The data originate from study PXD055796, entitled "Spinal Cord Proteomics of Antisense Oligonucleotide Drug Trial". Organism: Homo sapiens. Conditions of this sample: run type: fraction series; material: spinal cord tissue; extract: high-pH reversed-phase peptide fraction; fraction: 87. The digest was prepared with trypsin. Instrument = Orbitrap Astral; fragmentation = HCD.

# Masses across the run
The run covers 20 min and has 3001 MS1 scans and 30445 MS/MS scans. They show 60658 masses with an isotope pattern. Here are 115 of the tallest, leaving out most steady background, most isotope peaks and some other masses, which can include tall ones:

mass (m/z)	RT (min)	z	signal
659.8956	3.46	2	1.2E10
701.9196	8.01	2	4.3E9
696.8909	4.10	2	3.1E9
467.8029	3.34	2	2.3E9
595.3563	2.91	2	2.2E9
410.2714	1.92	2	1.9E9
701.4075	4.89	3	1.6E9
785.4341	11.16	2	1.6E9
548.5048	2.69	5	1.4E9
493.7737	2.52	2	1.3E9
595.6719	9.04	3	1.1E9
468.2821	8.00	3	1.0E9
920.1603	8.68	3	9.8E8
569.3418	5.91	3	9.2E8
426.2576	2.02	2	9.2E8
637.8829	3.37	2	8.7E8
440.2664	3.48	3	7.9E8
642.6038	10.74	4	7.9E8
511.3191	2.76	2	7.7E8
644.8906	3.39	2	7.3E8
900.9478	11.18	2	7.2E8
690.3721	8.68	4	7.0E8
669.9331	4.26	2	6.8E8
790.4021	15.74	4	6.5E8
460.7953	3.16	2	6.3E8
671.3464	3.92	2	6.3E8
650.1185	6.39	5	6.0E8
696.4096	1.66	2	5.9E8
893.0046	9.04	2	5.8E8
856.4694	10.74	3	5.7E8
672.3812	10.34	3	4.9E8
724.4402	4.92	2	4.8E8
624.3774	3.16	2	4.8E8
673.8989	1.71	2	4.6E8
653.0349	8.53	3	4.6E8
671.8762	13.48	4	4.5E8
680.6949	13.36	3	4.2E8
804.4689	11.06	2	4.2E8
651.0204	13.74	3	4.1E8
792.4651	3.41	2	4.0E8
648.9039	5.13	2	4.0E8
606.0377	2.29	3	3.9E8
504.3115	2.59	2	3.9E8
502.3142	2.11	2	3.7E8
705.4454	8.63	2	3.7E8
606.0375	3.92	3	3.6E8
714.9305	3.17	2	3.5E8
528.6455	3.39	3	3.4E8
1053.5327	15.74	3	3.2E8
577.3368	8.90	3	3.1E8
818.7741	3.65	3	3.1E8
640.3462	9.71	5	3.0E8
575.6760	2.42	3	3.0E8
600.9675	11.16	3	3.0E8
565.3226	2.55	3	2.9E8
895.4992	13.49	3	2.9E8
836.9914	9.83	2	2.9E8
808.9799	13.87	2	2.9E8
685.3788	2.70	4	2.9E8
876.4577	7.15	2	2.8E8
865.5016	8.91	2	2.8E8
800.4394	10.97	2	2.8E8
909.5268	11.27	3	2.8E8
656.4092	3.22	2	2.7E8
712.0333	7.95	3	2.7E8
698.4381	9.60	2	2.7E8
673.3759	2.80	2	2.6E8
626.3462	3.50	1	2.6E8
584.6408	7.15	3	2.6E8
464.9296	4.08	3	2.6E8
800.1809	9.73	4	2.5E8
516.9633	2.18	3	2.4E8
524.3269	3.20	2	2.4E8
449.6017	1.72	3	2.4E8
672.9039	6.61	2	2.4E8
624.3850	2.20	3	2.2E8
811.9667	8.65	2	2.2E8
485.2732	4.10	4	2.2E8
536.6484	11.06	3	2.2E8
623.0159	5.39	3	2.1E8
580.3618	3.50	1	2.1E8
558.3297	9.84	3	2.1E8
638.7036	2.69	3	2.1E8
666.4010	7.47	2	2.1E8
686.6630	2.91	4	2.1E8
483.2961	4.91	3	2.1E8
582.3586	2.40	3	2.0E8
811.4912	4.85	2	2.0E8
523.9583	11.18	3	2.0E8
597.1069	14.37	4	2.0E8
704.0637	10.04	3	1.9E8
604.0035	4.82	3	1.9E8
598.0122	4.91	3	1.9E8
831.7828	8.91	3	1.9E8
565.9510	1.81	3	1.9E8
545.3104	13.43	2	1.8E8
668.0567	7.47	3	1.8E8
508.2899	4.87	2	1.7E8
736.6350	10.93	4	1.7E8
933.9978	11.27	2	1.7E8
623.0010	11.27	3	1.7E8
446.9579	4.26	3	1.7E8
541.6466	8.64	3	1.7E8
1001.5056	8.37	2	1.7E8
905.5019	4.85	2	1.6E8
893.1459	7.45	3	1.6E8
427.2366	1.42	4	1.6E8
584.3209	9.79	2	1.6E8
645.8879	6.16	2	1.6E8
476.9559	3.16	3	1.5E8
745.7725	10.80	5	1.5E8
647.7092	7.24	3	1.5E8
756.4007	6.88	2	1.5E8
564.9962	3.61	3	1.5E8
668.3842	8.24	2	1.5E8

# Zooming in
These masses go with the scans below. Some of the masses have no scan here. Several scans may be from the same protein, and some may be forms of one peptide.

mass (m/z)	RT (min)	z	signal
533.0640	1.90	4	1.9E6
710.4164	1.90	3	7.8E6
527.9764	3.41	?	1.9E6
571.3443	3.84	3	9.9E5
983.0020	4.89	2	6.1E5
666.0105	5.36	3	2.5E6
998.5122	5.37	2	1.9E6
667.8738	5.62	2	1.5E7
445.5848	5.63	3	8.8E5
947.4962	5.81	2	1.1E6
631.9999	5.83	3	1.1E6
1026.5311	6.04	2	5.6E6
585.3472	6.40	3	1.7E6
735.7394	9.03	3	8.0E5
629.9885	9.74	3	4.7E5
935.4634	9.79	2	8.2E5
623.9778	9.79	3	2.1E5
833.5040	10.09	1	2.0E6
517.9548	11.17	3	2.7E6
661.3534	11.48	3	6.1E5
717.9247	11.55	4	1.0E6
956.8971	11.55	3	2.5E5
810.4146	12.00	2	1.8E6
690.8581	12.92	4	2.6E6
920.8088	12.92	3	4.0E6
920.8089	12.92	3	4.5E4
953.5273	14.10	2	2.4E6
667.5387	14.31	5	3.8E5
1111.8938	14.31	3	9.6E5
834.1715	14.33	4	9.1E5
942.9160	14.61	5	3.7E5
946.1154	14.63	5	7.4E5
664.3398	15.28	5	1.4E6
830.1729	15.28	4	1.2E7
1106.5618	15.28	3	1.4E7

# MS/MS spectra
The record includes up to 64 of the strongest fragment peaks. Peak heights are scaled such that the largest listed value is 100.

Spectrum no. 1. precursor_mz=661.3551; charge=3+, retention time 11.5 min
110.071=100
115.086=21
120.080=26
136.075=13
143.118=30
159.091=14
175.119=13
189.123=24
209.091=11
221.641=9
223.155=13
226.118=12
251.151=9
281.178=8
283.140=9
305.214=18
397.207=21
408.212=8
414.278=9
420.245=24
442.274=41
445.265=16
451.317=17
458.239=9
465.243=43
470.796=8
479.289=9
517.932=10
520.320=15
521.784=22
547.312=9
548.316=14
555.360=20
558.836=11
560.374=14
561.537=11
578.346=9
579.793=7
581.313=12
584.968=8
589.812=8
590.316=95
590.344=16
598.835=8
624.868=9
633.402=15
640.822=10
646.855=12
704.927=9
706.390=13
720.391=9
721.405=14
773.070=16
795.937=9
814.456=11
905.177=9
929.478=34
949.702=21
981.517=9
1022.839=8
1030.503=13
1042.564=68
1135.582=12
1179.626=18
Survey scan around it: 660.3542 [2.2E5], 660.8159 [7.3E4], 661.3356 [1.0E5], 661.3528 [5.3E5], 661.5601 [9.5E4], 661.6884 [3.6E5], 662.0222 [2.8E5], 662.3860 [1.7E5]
Proposed peptide: [TMTpro]-HLQMDIHIFEPQGI (very high, 99%)
Fragment assignments: 110.071 [immonium H] | 120.080 [immonium F] | 189.123 [y2] | 221.641 [b1 2+] | 223.155 [int(IH-CO)] | 226.118 [int(PQ)] | 251.151 [int(IH)] | 283.140 [int(PQG)] | 305.214 [whole tag] | 397.207 [y4-NH3] | 414.278 [a1] | 442.274 [b1] | 465.243 [b5 2+] | 521.784 [b6 2+] | 555.360 [b2] | 581.313 [b7-H2O 2+] | 590.316 [b7 2+] | 646.855 [b8 2+] | 720.391 [b9 2+] | 814.456 [b4] | 929.478 [b5] | 1042.564 [b6] | 1179.626 [b7]

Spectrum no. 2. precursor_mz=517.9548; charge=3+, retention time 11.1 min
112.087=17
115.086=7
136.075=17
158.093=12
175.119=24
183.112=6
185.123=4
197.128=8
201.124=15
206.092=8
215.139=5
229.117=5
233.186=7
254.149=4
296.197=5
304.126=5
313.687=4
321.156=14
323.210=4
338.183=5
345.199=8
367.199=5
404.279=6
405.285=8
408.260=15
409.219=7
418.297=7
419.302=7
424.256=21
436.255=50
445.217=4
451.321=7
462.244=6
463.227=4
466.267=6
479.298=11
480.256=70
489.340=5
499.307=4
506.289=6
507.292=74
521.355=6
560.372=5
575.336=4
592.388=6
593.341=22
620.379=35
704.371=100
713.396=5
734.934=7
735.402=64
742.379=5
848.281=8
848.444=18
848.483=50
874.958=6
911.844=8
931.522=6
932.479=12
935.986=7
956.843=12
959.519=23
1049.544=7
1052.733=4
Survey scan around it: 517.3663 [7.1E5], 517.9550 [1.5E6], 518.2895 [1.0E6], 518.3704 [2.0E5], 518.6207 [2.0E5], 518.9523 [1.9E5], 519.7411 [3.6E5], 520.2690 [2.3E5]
Proposed peptide: [TMTpro]-MALDIE[Dehydrated]IAAYR (high, 90%)
Fragment assignments: 112.087 [immonium R-NH3] | 136.075 [immonium Y] | 158.093 [y1-NH3] | 175.119 [y1] | 201.124 [int(LD-CO)] | 229.117 [int(LD)] | 321.156 [y2-NH3] | 338.183 [y2] | 367.199 [int(E[Dehydrated]IAA)] | 408.260 [a1] | 409.219 [y3] | 436.255 [b1] | 462.244 [y4-H2O] | 463.227 [y4-NH3] | 479.298 [a2] | 480.256 [y4] | 507.292 [b2] | 593.341 [y5] | 620.379 [b3] | 704.371 [y6] | 735.402 [b4] | 848.483 [b5] | 931.522 [a6] | 932.479 [y8] | 959.519 [b6]

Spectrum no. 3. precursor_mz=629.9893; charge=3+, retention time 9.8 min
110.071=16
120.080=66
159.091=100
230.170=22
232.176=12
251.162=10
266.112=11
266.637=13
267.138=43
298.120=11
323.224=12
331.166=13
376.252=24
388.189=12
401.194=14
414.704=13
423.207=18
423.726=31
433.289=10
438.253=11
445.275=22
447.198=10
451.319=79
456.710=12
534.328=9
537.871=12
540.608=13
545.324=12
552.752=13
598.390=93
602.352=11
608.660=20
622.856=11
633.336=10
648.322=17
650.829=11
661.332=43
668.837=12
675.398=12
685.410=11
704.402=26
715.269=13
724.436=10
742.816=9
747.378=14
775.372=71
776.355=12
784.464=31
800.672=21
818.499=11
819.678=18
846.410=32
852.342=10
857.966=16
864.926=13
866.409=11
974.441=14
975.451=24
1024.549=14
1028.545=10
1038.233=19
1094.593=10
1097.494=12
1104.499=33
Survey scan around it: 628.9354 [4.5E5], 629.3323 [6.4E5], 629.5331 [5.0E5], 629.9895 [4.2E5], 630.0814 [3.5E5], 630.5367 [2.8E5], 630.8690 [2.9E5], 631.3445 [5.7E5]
Proposed peptide: [TMTpro]-N[Ammonia-loss]MQNAEEWFK[TMTpro] (low, 50%); else [TMTpro]-NMQ[Ammonia-loss]NAEEWFK[TMTpro] (very low, 25%)
The peaks do not settle the modification site.
Fragment assignments under the best match: 120.080 [immonium F] | 159.091 [immonium W] | 451.319 [y1] | 598.390 [y2] | 633.336 [a3] | 661.332 [b3] | 747.378 [a4] | 775.372 [b4] | 784.464 [y3] | 846.410 [b5] | 975.451 [b6] | 1024.549 [y5-H2O] | 1104.499 [b7]

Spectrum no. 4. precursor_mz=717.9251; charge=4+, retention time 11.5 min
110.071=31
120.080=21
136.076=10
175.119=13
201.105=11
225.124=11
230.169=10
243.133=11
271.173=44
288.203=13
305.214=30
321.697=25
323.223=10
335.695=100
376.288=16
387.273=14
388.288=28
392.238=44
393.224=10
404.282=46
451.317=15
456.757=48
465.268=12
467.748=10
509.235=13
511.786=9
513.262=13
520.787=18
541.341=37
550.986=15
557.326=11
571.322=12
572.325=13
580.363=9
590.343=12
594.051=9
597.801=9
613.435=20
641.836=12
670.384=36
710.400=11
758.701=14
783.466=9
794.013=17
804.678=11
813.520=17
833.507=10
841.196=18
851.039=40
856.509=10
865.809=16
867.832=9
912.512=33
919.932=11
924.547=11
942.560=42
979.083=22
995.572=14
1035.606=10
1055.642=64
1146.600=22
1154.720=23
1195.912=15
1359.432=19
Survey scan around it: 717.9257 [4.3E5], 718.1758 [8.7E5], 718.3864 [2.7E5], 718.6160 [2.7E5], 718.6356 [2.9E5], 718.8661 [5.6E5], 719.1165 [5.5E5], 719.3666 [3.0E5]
Proposed peptide: [TMTpro]-VHELEQQNK[TMTpro]VLEAELLVLR (very high, 99%)
Fragment assignments: 110.071 [immonium H] | 175.119 [y1] | 225.124 [int(EL-H2O)] | 243.133 [int(EL)] | 271.173 [b2 2+] | 288.203 [y2] | 305.214 [whole tag] | 335.695 [b3 2+] | 376.288 [a1] | 387.273 [y3] | 392.238 [b4 2+] | 404.282 [b1] | 456.757 [b5 2+] | 509.235 [int(HELE)] | 511.786 [b6-H2O 2+] | 520.787 [b6 2+] | 541.341 [b2] | 572.325 [b9 3+] | 613.435 [y5] | 641.836 [b8 2+] | 670.384 [b3] | 783.466 [b4] | 794.013 [y11 2+] | 813.520 [y7] | 851.039 [y12 2+] | 912.512 [b5] | 924.547 [y8-H2O] | 942.560 [y8] | 979.083 [y14 2+] | 1055.642 [y9] | 1154.720 [y10]

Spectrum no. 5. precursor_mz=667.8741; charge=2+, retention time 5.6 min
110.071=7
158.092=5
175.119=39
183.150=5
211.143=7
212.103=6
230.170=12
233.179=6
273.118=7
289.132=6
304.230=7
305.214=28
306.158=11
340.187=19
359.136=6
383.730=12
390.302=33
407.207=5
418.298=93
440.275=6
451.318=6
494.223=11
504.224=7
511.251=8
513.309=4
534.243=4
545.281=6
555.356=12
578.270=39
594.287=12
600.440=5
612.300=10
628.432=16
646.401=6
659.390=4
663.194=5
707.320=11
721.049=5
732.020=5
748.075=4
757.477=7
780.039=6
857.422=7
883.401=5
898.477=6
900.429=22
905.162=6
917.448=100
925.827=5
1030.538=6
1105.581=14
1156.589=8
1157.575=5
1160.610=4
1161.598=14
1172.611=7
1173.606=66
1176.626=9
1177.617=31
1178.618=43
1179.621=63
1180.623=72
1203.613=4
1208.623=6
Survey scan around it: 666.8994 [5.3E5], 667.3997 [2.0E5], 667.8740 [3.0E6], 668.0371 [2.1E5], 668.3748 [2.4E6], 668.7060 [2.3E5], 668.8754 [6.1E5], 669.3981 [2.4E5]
Proposed peptide: [TMTpro]-LPLEGNTMR (very high, 99%)
Fragment assignments: 158.092 [y1-NH3] | 175.119 [y1] | 273.118 [int(GNT)] | 289.132 [y2-NH3] | 305.214 [whole tag] | 306.158 [y2] | 340.187 [int(PLE)] | 390.302 [a1] | 407.207 [y3] | 418.298 [b1] | 504.224 [y4-NH3] | 511.251 [int(PLEGN)] | 578.270 [y5] | 600.440 [a3] | 612.300 [int(PLEGNT)] | 628.432 [b3] | 707.320 [y6] | 757.477 [b4] | 900.429 [y8-NH3] | 917.448 [y8]

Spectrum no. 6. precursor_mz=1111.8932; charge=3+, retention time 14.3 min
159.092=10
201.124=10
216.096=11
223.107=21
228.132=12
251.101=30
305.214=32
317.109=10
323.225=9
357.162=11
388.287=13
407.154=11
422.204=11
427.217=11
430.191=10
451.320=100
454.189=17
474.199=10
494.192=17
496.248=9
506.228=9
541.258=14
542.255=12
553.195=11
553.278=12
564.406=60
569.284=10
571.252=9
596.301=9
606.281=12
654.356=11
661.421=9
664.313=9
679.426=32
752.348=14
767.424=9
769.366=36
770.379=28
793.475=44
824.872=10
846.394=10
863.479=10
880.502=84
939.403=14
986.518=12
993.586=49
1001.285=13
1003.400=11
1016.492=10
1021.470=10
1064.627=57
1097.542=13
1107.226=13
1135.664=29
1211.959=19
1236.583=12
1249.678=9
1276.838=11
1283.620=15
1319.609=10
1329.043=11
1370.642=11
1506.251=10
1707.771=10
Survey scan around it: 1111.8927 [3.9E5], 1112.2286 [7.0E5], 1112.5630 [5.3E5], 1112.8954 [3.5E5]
Proposed peptide: SYSSSSGSLM[Oxidation]PSLENLDLSQVAAISNDLK[TMTpro] (high, 90%)
Fragment assignments: 201.124 [int(SL)] | 216.096 [int(SQ)] | 223.107 [a2] | 228.132 [int(NL)] | 251.101 [b2] | 305.214 [whole tag] | 317.109 [int(SND)] | 407.154 [b4-H2O] | 427.217 [int(PSLE)] | 430.191 [int(ISND)] | 451.320 [y1] | 494.192 [b5-H2O] | 541.258 [int(PSLEN)] | 564.406 [y2] | 661.421 [y3-H2O] | 679.426 [y3] | 793.475 [y4] | 863.479 [y5-NH3] | 880.502 [y5] | 939.403 [b10-CH4SO] | 993.586 [y6] | 1003.400 [b10] | 1064.627 [y7] | 1135.664 [y8] | 1707.771 [b17-CH4SO]

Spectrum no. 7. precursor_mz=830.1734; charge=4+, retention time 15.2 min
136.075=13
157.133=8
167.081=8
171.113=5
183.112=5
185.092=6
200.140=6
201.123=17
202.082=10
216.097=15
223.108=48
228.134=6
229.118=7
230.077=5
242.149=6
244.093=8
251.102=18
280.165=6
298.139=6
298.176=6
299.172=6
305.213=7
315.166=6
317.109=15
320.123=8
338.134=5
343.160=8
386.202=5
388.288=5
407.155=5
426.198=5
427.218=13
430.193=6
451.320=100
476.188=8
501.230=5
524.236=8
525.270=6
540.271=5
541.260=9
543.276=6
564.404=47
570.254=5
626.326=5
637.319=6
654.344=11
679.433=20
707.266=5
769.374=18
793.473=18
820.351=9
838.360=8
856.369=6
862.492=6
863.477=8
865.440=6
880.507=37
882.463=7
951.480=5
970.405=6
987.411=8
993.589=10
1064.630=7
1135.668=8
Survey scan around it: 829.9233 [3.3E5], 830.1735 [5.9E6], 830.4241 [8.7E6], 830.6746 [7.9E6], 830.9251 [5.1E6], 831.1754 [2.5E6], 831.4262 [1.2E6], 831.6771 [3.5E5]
Relative to scan 6, this peptide measures about 15.99 Da lighter. Recurring here: scan 6's y1, y2, y3, y4, y5, y6, y7 and y8. Moved by the same mass: scan 6's b10 to 987.411.
Proposed peptide: SYSSSSGSLMPSLENLDLSQVAAISNDLK[TMTpro] (high, 90%)
Fragment assignments: 136.075 [immonium Y] | 167.081 [int(PS-H2O)] | 171.113 [int(VA)] | 183.112 [int(SL-H2O)] | 185.092 [int(PS)] | 200.140 [int(NL-CO)] | 201.123 [int(SL)] | 202.082 [int(SN)] | 216.097 [int(SQ)] | 223.108 [a2] | 228.134 [int(NL)] | 229.118 [int(LD)] | 230.077 [int(ND)] | 242.149 [int(VAA)] | 244.093 [int(EN)] | 251.102 [b2] | 280.165 [int(PSL-H2O)] | 298.176 [int(PSL)] | 299.172 [int(QVA)] | 305.213 [whole tag] | 315.166 [int(SQV)] | 317.109 [int(SND)] | 320.123 [b3-H2O] | 338.134 [b3] | 343.160 [int(NLD)] | 386.202 [int(SQVA)] | 407.155 [b4-H2O] | 427.218 [int(PSLE)] | 430.193 [int(ISND)] | 451.320 [y1] | 541.260 [int(PSLEN)] | 564.404 [y2] | 654.344 [int(PSLENL)] | 679.433 [y3] | 793.473 [y4] | 838.360 [b9-H2O] | 856.369 [b9] | 862.492 [y5-H2O] | 863.477 [y5-NH3] | 880.507 [y5] | 987.411 [b10] | 993.589 [y6] | 1064.630 [y7] | 1135.668 [y8]

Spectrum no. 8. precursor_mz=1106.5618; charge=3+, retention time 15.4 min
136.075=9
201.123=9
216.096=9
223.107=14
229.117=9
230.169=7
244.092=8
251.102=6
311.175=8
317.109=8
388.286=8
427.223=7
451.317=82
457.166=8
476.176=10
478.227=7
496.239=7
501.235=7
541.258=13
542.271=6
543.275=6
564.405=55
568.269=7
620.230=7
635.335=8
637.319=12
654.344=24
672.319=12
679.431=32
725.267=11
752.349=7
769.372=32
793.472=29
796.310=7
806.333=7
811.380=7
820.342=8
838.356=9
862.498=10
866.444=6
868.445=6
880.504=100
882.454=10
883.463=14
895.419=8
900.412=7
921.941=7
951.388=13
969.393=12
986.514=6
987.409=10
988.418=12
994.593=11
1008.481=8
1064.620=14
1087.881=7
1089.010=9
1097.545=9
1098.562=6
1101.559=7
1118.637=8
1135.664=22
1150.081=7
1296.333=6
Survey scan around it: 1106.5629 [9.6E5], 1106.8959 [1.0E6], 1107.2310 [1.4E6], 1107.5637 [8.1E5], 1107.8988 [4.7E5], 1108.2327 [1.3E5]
The same neutral mass as scan 7, in a different charge state and at about the same time. The peaks in common include scan 7's b10, y1, y2, y3, y4, y5, y7 and y8.
Proposed peptide: SYSSSSGSLMPSLENLDLSQVAAISNDLK[TMTpro] (high, 90%)
Fragment assignments: 136.075 [immonium Y] | 201.123 [int(SL)] | 216.096 [int(SQ)] | 223.107 [a2] | 229.117 [int(LD)] | 244.092 [int(EN)] | 251.102 [b2] | 317.109 [int(SND)] | 451.317 [y1] | 541.258 [int(PSLEN)] | 564.405 [y2] | 654.344 [int(PSLENL)] | 679.431 [y3] | 725.267 [b8-H2O] | 793.472 [y4] | 838.356 [b9-H2O] | 862.498 [y5-H2O] | 880.504 [y5] | 969.393 [b10-H2O] | 987.409 [b10] | 988.418 [b10 iso1] | 1064.620 [y7] | 1118.637 [y8-NH3] | 1135.664 [y8]

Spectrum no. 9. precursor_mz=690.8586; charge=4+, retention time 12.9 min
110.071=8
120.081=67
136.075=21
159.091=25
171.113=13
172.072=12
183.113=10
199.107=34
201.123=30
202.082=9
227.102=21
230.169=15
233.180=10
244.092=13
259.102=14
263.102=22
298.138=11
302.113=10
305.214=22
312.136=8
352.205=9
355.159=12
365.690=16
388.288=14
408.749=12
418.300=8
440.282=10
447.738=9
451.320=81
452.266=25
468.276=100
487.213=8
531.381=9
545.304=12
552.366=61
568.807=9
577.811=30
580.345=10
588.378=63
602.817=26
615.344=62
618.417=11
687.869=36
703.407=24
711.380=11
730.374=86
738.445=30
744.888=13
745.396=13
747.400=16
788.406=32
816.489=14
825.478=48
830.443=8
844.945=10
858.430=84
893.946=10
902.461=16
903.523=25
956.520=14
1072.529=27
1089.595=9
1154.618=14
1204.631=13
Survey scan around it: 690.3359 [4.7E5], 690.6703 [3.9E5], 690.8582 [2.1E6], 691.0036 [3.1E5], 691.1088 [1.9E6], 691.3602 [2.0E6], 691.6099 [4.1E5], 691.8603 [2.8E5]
Proposed peptide: [TMTpro]-YFDQVDISNGLDWSLDHK[TMTpro] (very high, 99%)
Fragment assignments: 110.071 [immonium H] | 120.081 [immonium F] | 136.075 [immonium Y] | 159.091 [immonium W] | 171.113 [int(GL)] | 172.072 [int(NG)] | 183.113 [int(IS-H2O)] | 201.123 [int(IS)] | 202.082 [int(SN)] | 244.092 [int(DQ)] | 259.102 [int(SNG)] | 263.102 [int(FD)] | 302.113 [int(DW)] | 305.214 [whole tag] | 352.205 [y3 2+] | 408.749 [y4 2+] | 440.282 [a1] | 451.320 [y1] | 452.266 [y5 2+] | 468.276 [b1] | 545.304 [y6 2+] | 588.378 [y2] | 602.817 [y7 2+] | 615.344 [b2] | 687.869 [y9 2+] | 703.407 [y3] | 730.374 [b3] | 744.888 [y10 2+] | 745.396 [y10 2+ iso1] | 788.406 [y11 2+] | 816.489 [y4] | 844.945 [y12 2+] | 858.430 [b4] | 893.946 [y13-NH3 2+] | 902.461 [y13 2+] | 903.523 [y5] | 1072.529 [b6] | 1089.595 [y6] | 1204.631 [y7]

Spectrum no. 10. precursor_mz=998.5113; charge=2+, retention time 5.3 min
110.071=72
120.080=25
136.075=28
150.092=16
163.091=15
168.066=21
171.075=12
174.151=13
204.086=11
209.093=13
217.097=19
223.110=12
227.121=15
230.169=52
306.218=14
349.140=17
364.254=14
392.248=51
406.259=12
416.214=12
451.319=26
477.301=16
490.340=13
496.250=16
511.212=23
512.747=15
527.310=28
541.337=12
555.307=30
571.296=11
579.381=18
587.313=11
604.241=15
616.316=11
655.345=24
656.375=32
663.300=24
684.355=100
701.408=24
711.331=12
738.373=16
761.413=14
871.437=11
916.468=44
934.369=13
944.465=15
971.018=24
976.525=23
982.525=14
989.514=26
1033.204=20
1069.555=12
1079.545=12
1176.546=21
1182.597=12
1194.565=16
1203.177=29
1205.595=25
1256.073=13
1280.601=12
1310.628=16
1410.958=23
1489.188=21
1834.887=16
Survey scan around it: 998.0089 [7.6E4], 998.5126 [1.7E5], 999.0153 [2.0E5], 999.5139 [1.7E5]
Proposed peptide: [TMTpro]-SYEPYYSTSYK[TMTpro] (very high, 99%)
Fragment assignments: 136.075 [immonium Y] | 364.254 [a1] | 392.248 [b1] | 451.319 [y1] | 527.310 [a2] | 555.307 [b2] | 684.355 [b3] | 701.408 [y3] | 916.468 [a5] | 944.465 [b5] | 989.514 [precursor-H2O 2+] | 1176.546 [b7-H2O] | 1194.565 [b7]

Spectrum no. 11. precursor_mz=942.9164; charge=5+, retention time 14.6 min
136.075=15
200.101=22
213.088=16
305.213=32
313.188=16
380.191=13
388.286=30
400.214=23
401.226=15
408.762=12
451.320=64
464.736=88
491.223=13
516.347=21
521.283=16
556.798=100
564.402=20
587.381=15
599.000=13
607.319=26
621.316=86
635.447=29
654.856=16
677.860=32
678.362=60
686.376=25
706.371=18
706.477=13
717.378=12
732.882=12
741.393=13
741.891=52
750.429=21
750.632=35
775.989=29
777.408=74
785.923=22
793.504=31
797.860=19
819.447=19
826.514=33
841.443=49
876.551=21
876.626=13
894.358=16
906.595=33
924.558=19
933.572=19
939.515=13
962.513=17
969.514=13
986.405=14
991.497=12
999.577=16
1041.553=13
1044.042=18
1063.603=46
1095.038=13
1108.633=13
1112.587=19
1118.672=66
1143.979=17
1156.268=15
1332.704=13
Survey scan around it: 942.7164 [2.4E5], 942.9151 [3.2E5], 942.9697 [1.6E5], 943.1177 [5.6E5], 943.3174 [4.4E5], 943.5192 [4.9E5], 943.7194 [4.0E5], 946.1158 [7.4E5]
Proposed peptide: [TMTpro]-VHEEEIAELQAQIQYAQISVEMDVTK[TMTpro]PDLSAALK[TMTpro] at M+1 (high, 95%)
Fragment assignments: 136.075 [immonium Y] | 200.101 [int(QA)] | 213.088 [int(PD)] | 305.213 [whole tag] | 313.188 [int(LQA)] | 400.214 [b4 2+] | 451.320 [y1] | 464.736 [b5 2+] | 491.223 [int(QYAQ)] | 521.283 [b6 2+] | 556.798 [b7 2+] | 564.402 [y2] | 621.316 [b8 2+] | 635.447 [y3] | 677.860 [b9 2+] | 678.362 [b9 2+ iso1] | 706.477 [y4] | 732.882 [b10-H2O 2+] | 741.891 [b10 2+] | 775.989 [y9 2+] | 777.408 [b11 2+] | 793.504 [y5] | 826.514 [y10 2+] | 841.443 [b12 2+] | 906.595 [y6] | 924.558 [y12-H2O 2+] | 1041.553 [b6] | 1063.603 [y14 2+] | 1112.587 [b7] | 1118.672 [y8]

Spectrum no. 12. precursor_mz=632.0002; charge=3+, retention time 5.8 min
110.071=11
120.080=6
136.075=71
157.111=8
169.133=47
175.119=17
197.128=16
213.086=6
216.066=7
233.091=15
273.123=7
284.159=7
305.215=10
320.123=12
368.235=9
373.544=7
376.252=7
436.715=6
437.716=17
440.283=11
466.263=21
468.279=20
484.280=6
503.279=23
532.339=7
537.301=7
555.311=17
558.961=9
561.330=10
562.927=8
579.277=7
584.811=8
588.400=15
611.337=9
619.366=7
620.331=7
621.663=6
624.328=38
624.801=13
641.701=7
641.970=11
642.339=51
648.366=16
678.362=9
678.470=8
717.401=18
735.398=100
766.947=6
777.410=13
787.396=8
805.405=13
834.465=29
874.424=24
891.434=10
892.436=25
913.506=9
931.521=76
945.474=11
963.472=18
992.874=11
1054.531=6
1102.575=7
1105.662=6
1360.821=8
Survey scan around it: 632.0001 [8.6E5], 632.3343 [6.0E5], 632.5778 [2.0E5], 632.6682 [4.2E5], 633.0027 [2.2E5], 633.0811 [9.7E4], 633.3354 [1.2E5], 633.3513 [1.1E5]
Proposed peptide: [TMTpro]-YSSYSAPVSSSLSVR (very high, 99%)
Fragment assignments: 136.075 [immonium Y] | 169.133 [int(PV-CO)] | 175.119 [y1] | 197.128 [int(PV)] | 284.159 [int(PVS)] | 305.215 [whole tag] | 440.283 [a1] | 466.263 [y9 2+] | 468.279 [b1] | 537.301 [b2-H2O] | 555.311 [b2] | 561.330 [y5] | 624.328 [b3-H2O] | 642.339 [b3] | 648.366 [y6] | 735.398 [y7] | 777.410 [a4] | 787.396 [b4-H2O] | 805.405 [b4] | 834.465 [y8] | 874.424 [b5-H2O] | 892.436 [b5] | 913.506 [y9-H2O] | 931.521 [y9] | 945.474 [b6-H2O] | 963.472 [b6]

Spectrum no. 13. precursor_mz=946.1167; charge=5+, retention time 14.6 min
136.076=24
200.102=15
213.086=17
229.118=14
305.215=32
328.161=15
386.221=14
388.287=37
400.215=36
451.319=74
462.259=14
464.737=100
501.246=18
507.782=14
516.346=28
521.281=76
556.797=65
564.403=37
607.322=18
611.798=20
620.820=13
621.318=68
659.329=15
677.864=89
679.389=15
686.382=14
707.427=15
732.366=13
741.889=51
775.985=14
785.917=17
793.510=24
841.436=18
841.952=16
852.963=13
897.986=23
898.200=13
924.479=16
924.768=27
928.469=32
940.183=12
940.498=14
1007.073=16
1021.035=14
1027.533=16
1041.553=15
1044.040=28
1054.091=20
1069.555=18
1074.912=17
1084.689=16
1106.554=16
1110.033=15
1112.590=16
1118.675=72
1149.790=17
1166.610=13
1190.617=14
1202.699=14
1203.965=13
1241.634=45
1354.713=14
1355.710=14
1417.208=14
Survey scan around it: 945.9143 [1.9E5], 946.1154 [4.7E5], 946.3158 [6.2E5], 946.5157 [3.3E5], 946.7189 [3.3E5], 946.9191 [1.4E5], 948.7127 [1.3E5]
Proposed peptide: [TMTpro]-VHEEEIAELQAQIQYAQISVEM[Oxidation]DVTK[TMTpro]PDLSAALK[TMTpro] at M+1 (high, 90%)
Fragment assignments: 136.076 [immonium Y] | 200.102 [int(QA)] | 213.086 [int(PD)] | 229.118 [int(VE)] | 305.215 [whole tag] | 328.161 [int(QAQ)] | 400.215 [b4 2+] | 451.319 [y1] | 464.737 [b5 2+] | 521.281 [b6 2+] | 556.797 [b7 2+] | 564.403 [y2] | 621.318 [b8 2+] | 677.864 [b9 2+] | 741.889 [b10 2+] | 775.985 [y9 2+] | 793.510 [y5] | 841.436 [b12 2+] | 897.986 [b13 2+] | 928.469 [b5] | 1007.073 [y13 2+] | 1041.553 [b6] | 1112.590 [b7] | 1118.675 [y8] | 1190.617 [b18-H2O 2+] | 1241.634 [b8] | 1354.713 [b9] | 1355.710 [b9 iso1]

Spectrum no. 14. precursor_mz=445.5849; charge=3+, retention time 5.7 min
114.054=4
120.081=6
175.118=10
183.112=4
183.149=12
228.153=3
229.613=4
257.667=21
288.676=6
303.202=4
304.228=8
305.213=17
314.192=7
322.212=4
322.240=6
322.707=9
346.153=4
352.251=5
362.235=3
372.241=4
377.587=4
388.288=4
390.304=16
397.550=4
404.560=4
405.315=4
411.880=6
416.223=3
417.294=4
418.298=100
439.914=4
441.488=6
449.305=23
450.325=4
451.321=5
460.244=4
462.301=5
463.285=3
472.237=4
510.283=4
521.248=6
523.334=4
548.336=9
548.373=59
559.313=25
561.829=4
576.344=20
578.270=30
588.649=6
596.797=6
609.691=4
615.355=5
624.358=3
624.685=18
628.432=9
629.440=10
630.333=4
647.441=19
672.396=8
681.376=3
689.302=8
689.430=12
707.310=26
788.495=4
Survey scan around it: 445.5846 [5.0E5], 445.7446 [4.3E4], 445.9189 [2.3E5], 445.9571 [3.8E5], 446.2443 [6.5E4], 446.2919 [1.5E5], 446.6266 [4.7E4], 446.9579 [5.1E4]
The same neutral mass as scan 5, in a different charge state and at about the same time. Shared peaks include scan 5's b1, b3, y1, y5 and y6.
Proposed peptide: [TMTpro]-LPLEGNTMR (very high, 98%)
Fragment assignments: 175.118 [y1] | 305.213 [whole tag] | 390.304 [a1] | 418.298 [b1] | 439.914 [precursor-NH3 3+] | 521.248 [y4] | 578.270 [y5] | 628.432 [b3] | 689.302 [y6-H2O] | 707.310 [y6]

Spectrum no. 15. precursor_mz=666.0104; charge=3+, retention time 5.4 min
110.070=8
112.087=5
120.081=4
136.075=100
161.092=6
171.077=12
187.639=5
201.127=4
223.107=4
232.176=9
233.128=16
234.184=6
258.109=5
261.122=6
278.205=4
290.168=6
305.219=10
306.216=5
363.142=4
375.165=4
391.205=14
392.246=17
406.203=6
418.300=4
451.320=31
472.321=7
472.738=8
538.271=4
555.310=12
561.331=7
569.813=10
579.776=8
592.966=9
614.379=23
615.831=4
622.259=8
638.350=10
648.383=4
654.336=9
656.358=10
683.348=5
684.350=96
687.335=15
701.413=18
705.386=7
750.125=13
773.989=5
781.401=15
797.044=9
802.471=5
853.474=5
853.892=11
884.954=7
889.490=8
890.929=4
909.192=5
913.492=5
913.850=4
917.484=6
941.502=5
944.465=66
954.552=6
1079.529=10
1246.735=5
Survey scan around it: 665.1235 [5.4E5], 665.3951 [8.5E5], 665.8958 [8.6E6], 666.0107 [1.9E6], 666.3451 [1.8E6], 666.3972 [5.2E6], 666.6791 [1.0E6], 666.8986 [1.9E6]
The same neutral mass as scan 10, at another charge and at about the same time. The peaks in common include scan 10's b1, b2, b3, b5, y1 and y3.
Proposed peptide: [TMTpro]-SYEPYYSTSYK[TMTpro] (very high, 99%)
Fragment assignments: 136.075 [immonium Y] | 233.128 [int(PY-CO)] | 261.122 [int(PY)] | 392.246 [b1] | 451.320 [y1] | 555.310 [b2] | 614.379 [y2] | 656.358 [a3] | 684.350 [b3] | 701.413 [y3] | 781.401 [b4] | 889.490 [y5] | 944.465 [b5]

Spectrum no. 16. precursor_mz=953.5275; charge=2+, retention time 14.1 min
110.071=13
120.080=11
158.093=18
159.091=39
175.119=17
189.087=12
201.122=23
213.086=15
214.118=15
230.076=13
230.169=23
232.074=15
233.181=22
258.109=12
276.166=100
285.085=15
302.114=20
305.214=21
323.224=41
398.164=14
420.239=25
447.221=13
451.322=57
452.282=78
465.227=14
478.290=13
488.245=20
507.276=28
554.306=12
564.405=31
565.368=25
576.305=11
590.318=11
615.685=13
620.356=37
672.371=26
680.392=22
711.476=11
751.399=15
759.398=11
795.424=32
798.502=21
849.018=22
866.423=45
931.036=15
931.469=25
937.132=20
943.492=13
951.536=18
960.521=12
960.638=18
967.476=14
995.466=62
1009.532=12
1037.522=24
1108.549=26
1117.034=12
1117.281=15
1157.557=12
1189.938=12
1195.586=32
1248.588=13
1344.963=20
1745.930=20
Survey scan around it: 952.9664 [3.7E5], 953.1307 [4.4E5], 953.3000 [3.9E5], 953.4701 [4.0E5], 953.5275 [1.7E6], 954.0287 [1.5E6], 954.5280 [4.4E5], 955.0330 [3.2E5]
Proposed peptide: [TMTpro]-DSLMDEISFLK[TMTpro] (very high, 99%)
Fragment assignments: 120.080 [immonium F] | 305.214 [whole tag] | 420.239 [b1] | 451.322 [y1] | 507.276 [b2] | 564.405 [y2] | 620.356 [b3] | 711.476 [y3] | 751.399 [b4] | 798.502 [y4] | 866.423 [b5] | 967.476 [a6] | 995.466 [b6] | 1108.549 [b7] | 1195.586 [b8]

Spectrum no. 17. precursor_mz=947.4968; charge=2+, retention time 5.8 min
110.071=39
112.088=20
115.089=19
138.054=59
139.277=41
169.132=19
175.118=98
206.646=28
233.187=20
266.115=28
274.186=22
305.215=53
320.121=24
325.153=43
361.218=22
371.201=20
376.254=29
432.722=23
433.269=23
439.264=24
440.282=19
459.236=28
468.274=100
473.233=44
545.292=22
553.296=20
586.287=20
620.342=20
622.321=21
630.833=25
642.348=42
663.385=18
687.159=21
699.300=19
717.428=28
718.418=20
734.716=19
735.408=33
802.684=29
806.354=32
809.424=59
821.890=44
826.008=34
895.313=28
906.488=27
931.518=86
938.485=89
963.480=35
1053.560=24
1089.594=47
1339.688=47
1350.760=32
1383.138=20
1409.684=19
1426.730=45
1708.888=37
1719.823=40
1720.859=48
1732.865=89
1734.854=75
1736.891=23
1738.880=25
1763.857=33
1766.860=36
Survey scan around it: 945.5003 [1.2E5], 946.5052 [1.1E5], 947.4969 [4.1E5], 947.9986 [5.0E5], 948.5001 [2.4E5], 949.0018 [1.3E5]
Same neutral mass as scan 12, at another charge and at about the same time. Shared peaks include scan 12's b1, b3, b6, y1, y7 and y9.
Proposed peptide: [TMTpro]-YSSYSAPVSSSLSVR (very high, 99%)
Fragment assignments: 112.088 [immonium R-NH3] | 175.118 [y1] | 274.186 [y2] | 305.215 [whole tag] | 361.218 [y3] | 440.282 [a1] | 468.274 [b1] | 545.292 [y11 2+] | 642.348 [b3] | 735.408 [y7] | 931.518 [y9] | 938.485 [precursor-H2O 2+] | 963.480 [b6] | 1089.594 [y11] | 1339.688 [y13] | 1409.684 [y14-NH3] | 1426.730 [y14]

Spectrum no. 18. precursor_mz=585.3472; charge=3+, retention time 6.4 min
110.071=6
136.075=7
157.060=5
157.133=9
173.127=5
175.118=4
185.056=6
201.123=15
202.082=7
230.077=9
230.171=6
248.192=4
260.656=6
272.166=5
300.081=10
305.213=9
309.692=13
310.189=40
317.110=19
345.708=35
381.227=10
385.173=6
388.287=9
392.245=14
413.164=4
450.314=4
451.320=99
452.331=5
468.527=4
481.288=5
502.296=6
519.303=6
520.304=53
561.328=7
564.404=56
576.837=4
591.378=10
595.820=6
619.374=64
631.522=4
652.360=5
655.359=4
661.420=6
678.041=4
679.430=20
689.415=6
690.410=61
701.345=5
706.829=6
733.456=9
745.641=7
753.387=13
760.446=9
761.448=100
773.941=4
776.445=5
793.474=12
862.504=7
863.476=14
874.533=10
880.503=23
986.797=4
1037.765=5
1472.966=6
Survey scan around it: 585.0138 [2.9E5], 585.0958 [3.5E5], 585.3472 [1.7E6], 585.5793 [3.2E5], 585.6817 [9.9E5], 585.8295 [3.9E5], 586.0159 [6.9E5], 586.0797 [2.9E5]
Against scan 8, this peptide measures about 1563.64 Da lighter. The peaks in common include scan 8's y1, y2, y3, y4 and y5.
Proposed peptide: [TMTpro]-SQVAAISNDLK[TMTpro] (very high, 99%)
Fragment assignments: 173.127 [int(IS-CO)] | 201.123 [int(IS)] | 202.082 [int(SN)] | 230.077 [int(ND)] | 305.213 [whole tag] | 317.110 [int(SND)] | 392.245 [b1] | 451.320 [y1] | 502.296 [b2-H2O] | 520.304 [b2] | 564.404 [y2] | 591.378 [a3] | 619.374 [b3] | 661.420 [y3-H2O] | 679.430 [y3] | 690.410 [b4] | 733.456 [a5] | 761.448 [b5] | 776.445 [y4-NH3] | 793.474 [y4] | 863.476 [y5-NH3] | 874.533 [b6] | 880.503 [y5]

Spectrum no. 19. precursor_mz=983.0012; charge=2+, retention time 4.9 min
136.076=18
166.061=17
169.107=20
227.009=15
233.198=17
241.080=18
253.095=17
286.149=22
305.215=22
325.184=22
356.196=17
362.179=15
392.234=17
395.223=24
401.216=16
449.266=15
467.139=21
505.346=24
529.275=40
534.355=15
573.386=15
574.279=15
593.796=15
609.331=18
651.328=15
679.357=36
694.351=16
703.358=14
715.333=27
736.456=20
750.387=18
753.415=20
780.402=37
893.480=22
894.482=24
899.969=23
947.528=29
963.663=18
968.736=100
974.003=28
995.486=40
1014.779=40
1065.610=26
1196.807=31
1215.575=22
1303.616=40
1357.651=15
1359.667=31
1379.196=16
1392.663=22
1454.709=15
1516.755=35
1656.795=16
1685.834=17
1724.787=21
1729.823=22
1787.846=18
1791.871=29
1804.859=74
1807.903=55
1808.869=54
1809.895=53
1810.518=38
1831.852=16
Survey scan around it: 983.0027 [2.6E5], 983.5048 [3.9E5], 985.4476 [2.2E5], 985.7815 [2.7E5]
Proposed peptide: [TMTpro]-GSITSGYSQSSQVFGR (low, 45%)
Fragment assignments: 136.076 [immonium Y] | 305.215 [whole tag] | 362.179 [y3-NH3] | 449.266 [b2] | 534.355 [a3] | 780.402 [y7] | 974.003 [precursor-H2O 2+] | 995.486 [y9] | 1215.575 [y11] | 1359.667 [b11] | 1516.755 [y14]

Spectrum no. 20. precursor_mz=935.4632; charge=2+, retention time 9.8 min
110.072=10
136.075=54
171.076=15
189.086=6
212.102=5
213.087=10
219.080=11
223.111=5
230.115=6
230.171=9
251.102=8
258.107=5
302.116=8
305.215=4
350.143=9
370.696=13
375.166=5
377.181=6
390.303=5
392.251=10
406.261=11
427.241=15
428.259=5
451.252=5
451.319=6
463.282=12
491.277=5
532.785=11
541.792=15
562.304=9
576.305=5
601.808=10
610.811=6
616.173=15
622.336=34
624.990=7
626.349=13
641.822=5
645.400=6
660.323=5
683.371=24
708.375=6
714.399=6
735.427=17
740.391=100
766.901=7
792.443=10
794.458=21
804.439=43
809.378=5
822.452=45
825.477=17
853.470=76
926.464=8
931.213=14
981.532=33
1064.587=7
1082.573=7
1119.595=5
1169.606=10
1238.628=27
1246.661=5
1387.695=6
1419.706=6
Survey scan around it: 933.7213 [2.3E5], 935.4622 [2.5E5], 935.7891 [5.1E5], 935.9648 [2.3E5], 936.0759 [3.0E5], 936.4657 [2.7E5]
Proposed peptide: [TMTpro]-SAYGGLQTSSYLMST (very high, 99%)
Fragment assignments: 136.075 [immonium Y] | 189.086 [y2-H2O] | 212.102 [int(QT-H2O)] | 219.080 [int(MS)] | 230.115 [int(QT)] | 251.102 [int(SY)] | 305.215 [whole tag] | 392.251 [b1] | 463.282 [b2] | 626.349 [b3] | 683.371 [b4] | 740.391 [b5] | 825.477 [a6] | 853.470 [b6] | 926.464 [precursor-H2O 2+] | 981.532 [b7] | 1064.587 [b8-H2O] | 1082.573 [b8] | 1169.606 [b9] | 1238.628 [b10-H2O] | 1419.706 [b11]

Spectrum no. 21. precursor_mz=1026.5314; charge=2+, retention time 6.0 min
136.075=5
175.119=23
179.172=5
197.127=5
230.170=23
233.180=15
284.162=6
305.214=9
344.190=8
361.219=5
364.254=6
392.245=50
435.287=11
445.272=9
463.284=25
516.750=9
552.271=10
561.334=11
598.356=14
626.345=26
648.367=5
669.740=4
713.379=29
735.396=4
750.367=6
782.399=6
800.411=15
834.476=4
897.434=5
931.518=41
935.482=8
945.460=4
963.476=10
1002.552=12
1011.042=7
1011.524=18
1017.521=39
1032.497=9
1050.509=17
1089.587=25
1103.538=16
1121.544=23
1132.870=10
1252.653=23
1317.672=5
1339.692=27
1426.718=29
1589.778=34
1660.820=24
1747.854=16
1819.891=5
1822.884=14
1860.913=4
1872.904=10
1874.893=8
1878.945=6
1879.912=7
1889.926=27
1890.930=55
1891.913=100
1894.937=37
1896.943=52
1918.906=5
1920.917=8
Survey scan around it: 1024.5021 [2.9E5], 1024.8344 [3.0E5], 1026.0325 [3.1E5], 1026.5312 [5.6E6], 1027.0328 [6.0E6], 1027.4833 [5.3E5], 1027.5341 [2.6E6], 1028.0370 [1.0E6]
Against scan 17, the neutral mass is about 158.07 Da heavier. Shared peaks include scan 17's y1, y3, y7, y9, y11, y13 and y14. Moved by the same mass: that scan's b1 to 626.345 (b3 here), b3 to 800.411 (b5 here), b6 to 1121.544 (b8 here).
Proposed peptide: [TMTpro]-SAYSSYSAPVSSSLSVR (very high, 99%)
Fragment assignments: 136.075 [immonium Y] | 175.119 [y1] | 197.127 [int(PV)] | 284.162 [int(PVS)] | 305.214 [whole tag] | 344.190 [y3-NH3] | 361.219 [y3] | 364.254 [a1] | 392.245 [b1] | 435.287 [a2] | 445.272 [b2-H2O] | 463.284 [b2] | 561.334 [y5] | 598.356 [a3] | 626.345 [b3] | 648.367 [y6] | 713.379 [b4] | 735.396 [y7] | 782.399 [b5-H2O] | 800.411 [b5] | 834.476 [y8] | 931.518 [y9] | 935.482 [a6] | 945.460 [b6-H2O] | 963.476 [b6] | 1002.552 [y10] | 1017.521 [precursor-H2O 2+] | 1032.497 [b7-H2O] | 1050.509 [b7] | 1089.587 [y11] | 1103.538 [b8-H2O] | 1121.544 [b8] | 1252.653 [y12] | 1317.672 [b10] | 1339.692 [y13] | 1426.718 [y14] | 1589.778 [y15] | 1660.820 [y16]

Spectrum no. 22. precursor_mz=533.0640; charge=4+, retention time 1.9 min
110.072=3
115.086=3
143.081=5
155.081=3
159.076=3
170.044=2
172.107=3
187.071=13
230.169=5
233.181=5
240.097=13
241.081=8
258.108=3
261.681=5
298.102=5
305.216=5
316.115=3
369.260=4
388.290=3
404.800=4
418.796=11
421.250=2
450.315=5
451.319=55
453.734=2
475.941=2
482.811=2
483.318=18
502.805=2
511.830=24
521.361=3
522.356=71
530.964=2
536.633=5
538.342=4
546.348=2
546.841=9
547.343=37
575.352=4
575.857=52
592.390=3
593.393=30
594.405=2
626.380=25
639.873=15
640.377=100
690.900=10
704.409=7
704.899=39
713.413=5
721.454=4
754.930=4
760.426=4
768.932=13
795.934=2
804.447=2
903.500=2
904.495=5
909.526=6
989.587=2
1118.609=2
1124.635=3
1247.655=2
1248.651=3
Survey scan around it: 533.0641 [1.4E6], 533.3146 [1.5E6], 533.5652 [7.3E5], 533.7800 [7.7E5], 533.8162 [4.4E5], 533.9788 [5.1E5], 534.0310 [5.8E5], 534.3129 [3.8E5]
Proposed peptide: [TMTpro]-K[TMTpro]VEGAGEEQAAK[TMTpro] (very high, 99%)
Fragment assignments: 115.086 [int(AA-CO)] | 143.081 [int(AA)] | 159.076 [int(EG-CO)] | 187.071 [int(EG)] | 240.097 [int(EQ-H2O)] | 258.108 [int(EQ)] | 261.681 [y2 2+] | 298.102 [int(GEE-H2O)] | 305.216 [whole tag] | 316.115 [int(GEE)] | 369.260 [b1 2+] | 418.796 [b2 2+] | 451.319 [y1] | 483.318 [b3 2+] | 511.830 [b4 2+] | 522.356 [y2] | 538.342 [b5-H2O 2+] | 547.343 [b5 2+] | 575.857 [b6 2+] | 593.393 [y3] | 640.377 [b7 2+] | 704.899 [b8 2+] | 721.454 [y4] | 768.932 [b9 2+] | 795.934 [b10-NH3 2+] | 804.447 [b10 2+]

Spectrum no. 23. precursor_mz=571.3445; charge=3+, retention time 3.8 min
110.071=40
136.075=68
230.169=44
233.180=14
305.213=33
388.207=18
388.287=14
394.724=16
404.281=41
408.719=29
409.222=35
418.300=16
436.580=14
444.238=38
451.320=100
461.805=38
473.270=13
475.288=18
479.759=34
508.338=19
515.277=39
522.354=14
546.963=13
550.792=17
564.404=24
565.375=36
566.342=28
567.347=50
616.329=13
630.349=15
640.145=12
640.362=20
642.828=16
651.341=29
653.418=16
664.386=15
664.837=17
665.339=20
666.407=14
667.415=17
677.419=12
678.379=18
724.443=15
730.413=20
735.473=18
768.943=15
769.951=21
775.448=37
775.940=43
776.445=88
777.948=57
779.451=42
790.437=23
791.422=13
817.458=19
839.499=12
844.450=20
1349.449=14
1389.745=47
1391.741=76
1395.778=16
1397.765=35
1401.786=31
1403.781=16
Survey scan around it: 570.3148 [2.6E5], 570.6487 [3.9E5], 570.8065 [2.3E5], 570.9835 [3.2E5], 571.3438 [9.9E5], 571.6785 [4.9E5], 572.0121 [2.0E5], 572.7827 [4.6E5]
Proposed peptide: [TMTpro]-LENELRTTK[TMTpro] (high, 90%)
Fragment assignments: 305.213 [whole tag] | 418.300 [b1] | 451.320 [y1] | 461.805 [y5 2+] | 653.418 [y3] | 790.437 [b4]

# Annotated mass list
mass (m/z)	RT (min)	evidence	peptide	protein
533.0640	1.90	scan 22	[TMTpro]-K[TMTpro]VEGAGEEQAAK[TMTpro]	NEFL
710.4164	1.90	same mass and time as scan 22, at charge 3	[TMTpro]-K[TMTpro]VEGAGEEQAAK[TMTpro]	NEFL
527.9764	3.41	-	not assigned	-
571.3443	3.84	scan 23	[TMTpro]-LENELRTTK[TMTpro]	NEFL
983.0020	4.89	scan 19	[TMTpro]-GSITSGYSQSSQVFGR (only a guess)	NEFL, if the peptide is right
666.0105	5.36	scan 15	[TMTpro]-SYEPYYSTSYK[TMTpro]	NEFL
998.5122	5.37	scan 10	[TMTpro]-SYEPYYSTSYK[TMTpro]	NEFL
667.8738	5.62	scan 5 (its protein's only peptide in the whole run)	[TMTpro]-LPLEGNTMR	NID1 (rests on one peptide)
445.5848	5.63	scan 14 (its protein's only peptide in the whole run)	[TMTpro]-LPLEGNTMR	NID1 (rests on one peptide)
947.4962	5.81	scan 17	[TMTpro]-YSSYSAPVSSSLSVR	NEFL
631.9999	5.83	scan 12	[TMTpro]-YSSYSAPVSSSLSVR	NEFL
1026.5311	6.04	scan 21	[TMTpro]-SAYSSYSAPVSSSLSVR	NEFL
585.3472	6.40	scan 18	[TMTpro]-SQVAAISNDLK[TMTpro]	NEFL
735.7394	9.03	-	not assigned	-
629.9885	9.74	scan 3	[TMTpro]-N[Ammonia-loss]MQNAEEWFK[TMTpro] (only a guess)	NEFL, if the peptide is right
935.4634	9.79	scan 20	[TMTpro]-SAYGGLQTSSYLMST	NEFL
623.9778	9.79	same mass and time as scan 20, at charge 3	[TMTpro]-SAYGGLQTSSYLMST	NEFL
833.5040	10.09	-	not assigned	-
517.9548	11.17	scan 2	[TMTpro]-MALDIE[Dehydrated]IAAYR	NEFL (or a close relative)
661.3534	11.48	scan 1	[TMTpro]-HLQMDIHIFEPQGI	ITIH4
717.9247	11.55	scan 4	[TMTpro]-VHELEQQNK[TMTpro]VLEAELLVLR	NEFL
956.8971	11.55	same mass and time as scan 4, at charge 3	[TMTpro]-VHELEQQNK[TMTpro]VLEAELLVLR	NEFL
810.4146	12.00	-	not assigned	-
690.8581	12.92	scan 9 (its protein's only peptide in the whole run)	[TMTpro]-YFDQVDISNGLDWSLDHK[TMTpro]	RGN (rests on one peptide)
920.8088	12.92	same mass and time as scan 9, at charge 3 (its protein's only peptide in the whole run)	[TMTpro]-YFDQVDISNGLDWSLDHK[TMTpro]	RGN (rests on one peptide)
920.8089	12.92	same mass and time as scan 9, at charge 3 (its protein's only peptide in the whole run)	[TMTpro]-YFDQVDISNGLDWSLDHK[TMTpro]	RGN (rests on one peptide)
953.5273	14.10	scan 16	[TMTpro]-DSLMDEISFLK[TMTpro]	NEFL
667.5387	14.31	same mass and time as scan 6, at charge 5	SYSSSSGSLM[Oxidation]PSLENLDLSQVAAISNDLK[TMTpro]	NEFL
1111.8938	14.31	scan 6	SYSSSSGSLM[Oxidation]PSLENLDLSQVAAISNDLK[TMTpro]	NEFL
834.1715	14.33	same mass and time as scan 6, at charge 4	SYSSSSGSLM[Oxidation]PSLENLDLSQVAAISNDLK[TMTpro]	NEFL
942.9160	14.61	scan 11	[TMTpro]-VHEEEIAELQAQIQYAQISVEMDVTK[TMTpro]PDLSAALK[TMTpro] at M+1	NEFL
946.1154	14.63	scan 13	[TMTpro]-VHEEEIAELQAQIQYAQISVEM[Oxidation]DVTK[TMTpro]PDLSAALK[TMTpro] at M+1	NEFL
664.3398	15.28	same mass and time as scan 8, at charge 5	SYSSSSGSLMPSLENLDLSQVAAISNDLK[TMTpro]	NEFL
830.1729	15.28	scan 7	SYSSSSGSLMPSLENLDLSQVAAISNDLK[TMTpro]	NEFL
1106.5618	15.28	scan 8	SYSSSSGSLMPSLENLDLSQVAAISNDLK[TMTpro]	NEFL

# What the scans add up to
- Scans 2, 4, 6, 7, 8, 10, 11, 12, 13, 15, 16, 17, 18, 20, 21, 22 and 23: 12 peptides of Neurofilament light polypeptide (NEFL, P07196). These scans cover residues 5-15, 38-54, 56-84, 108-126, 214-224, 226-259, 354-362, 380-390, 422-436 and 529-540 of its 543 residues. 1 of the peptides could also come from a close relative. Scans 3 and 19 may belong here too.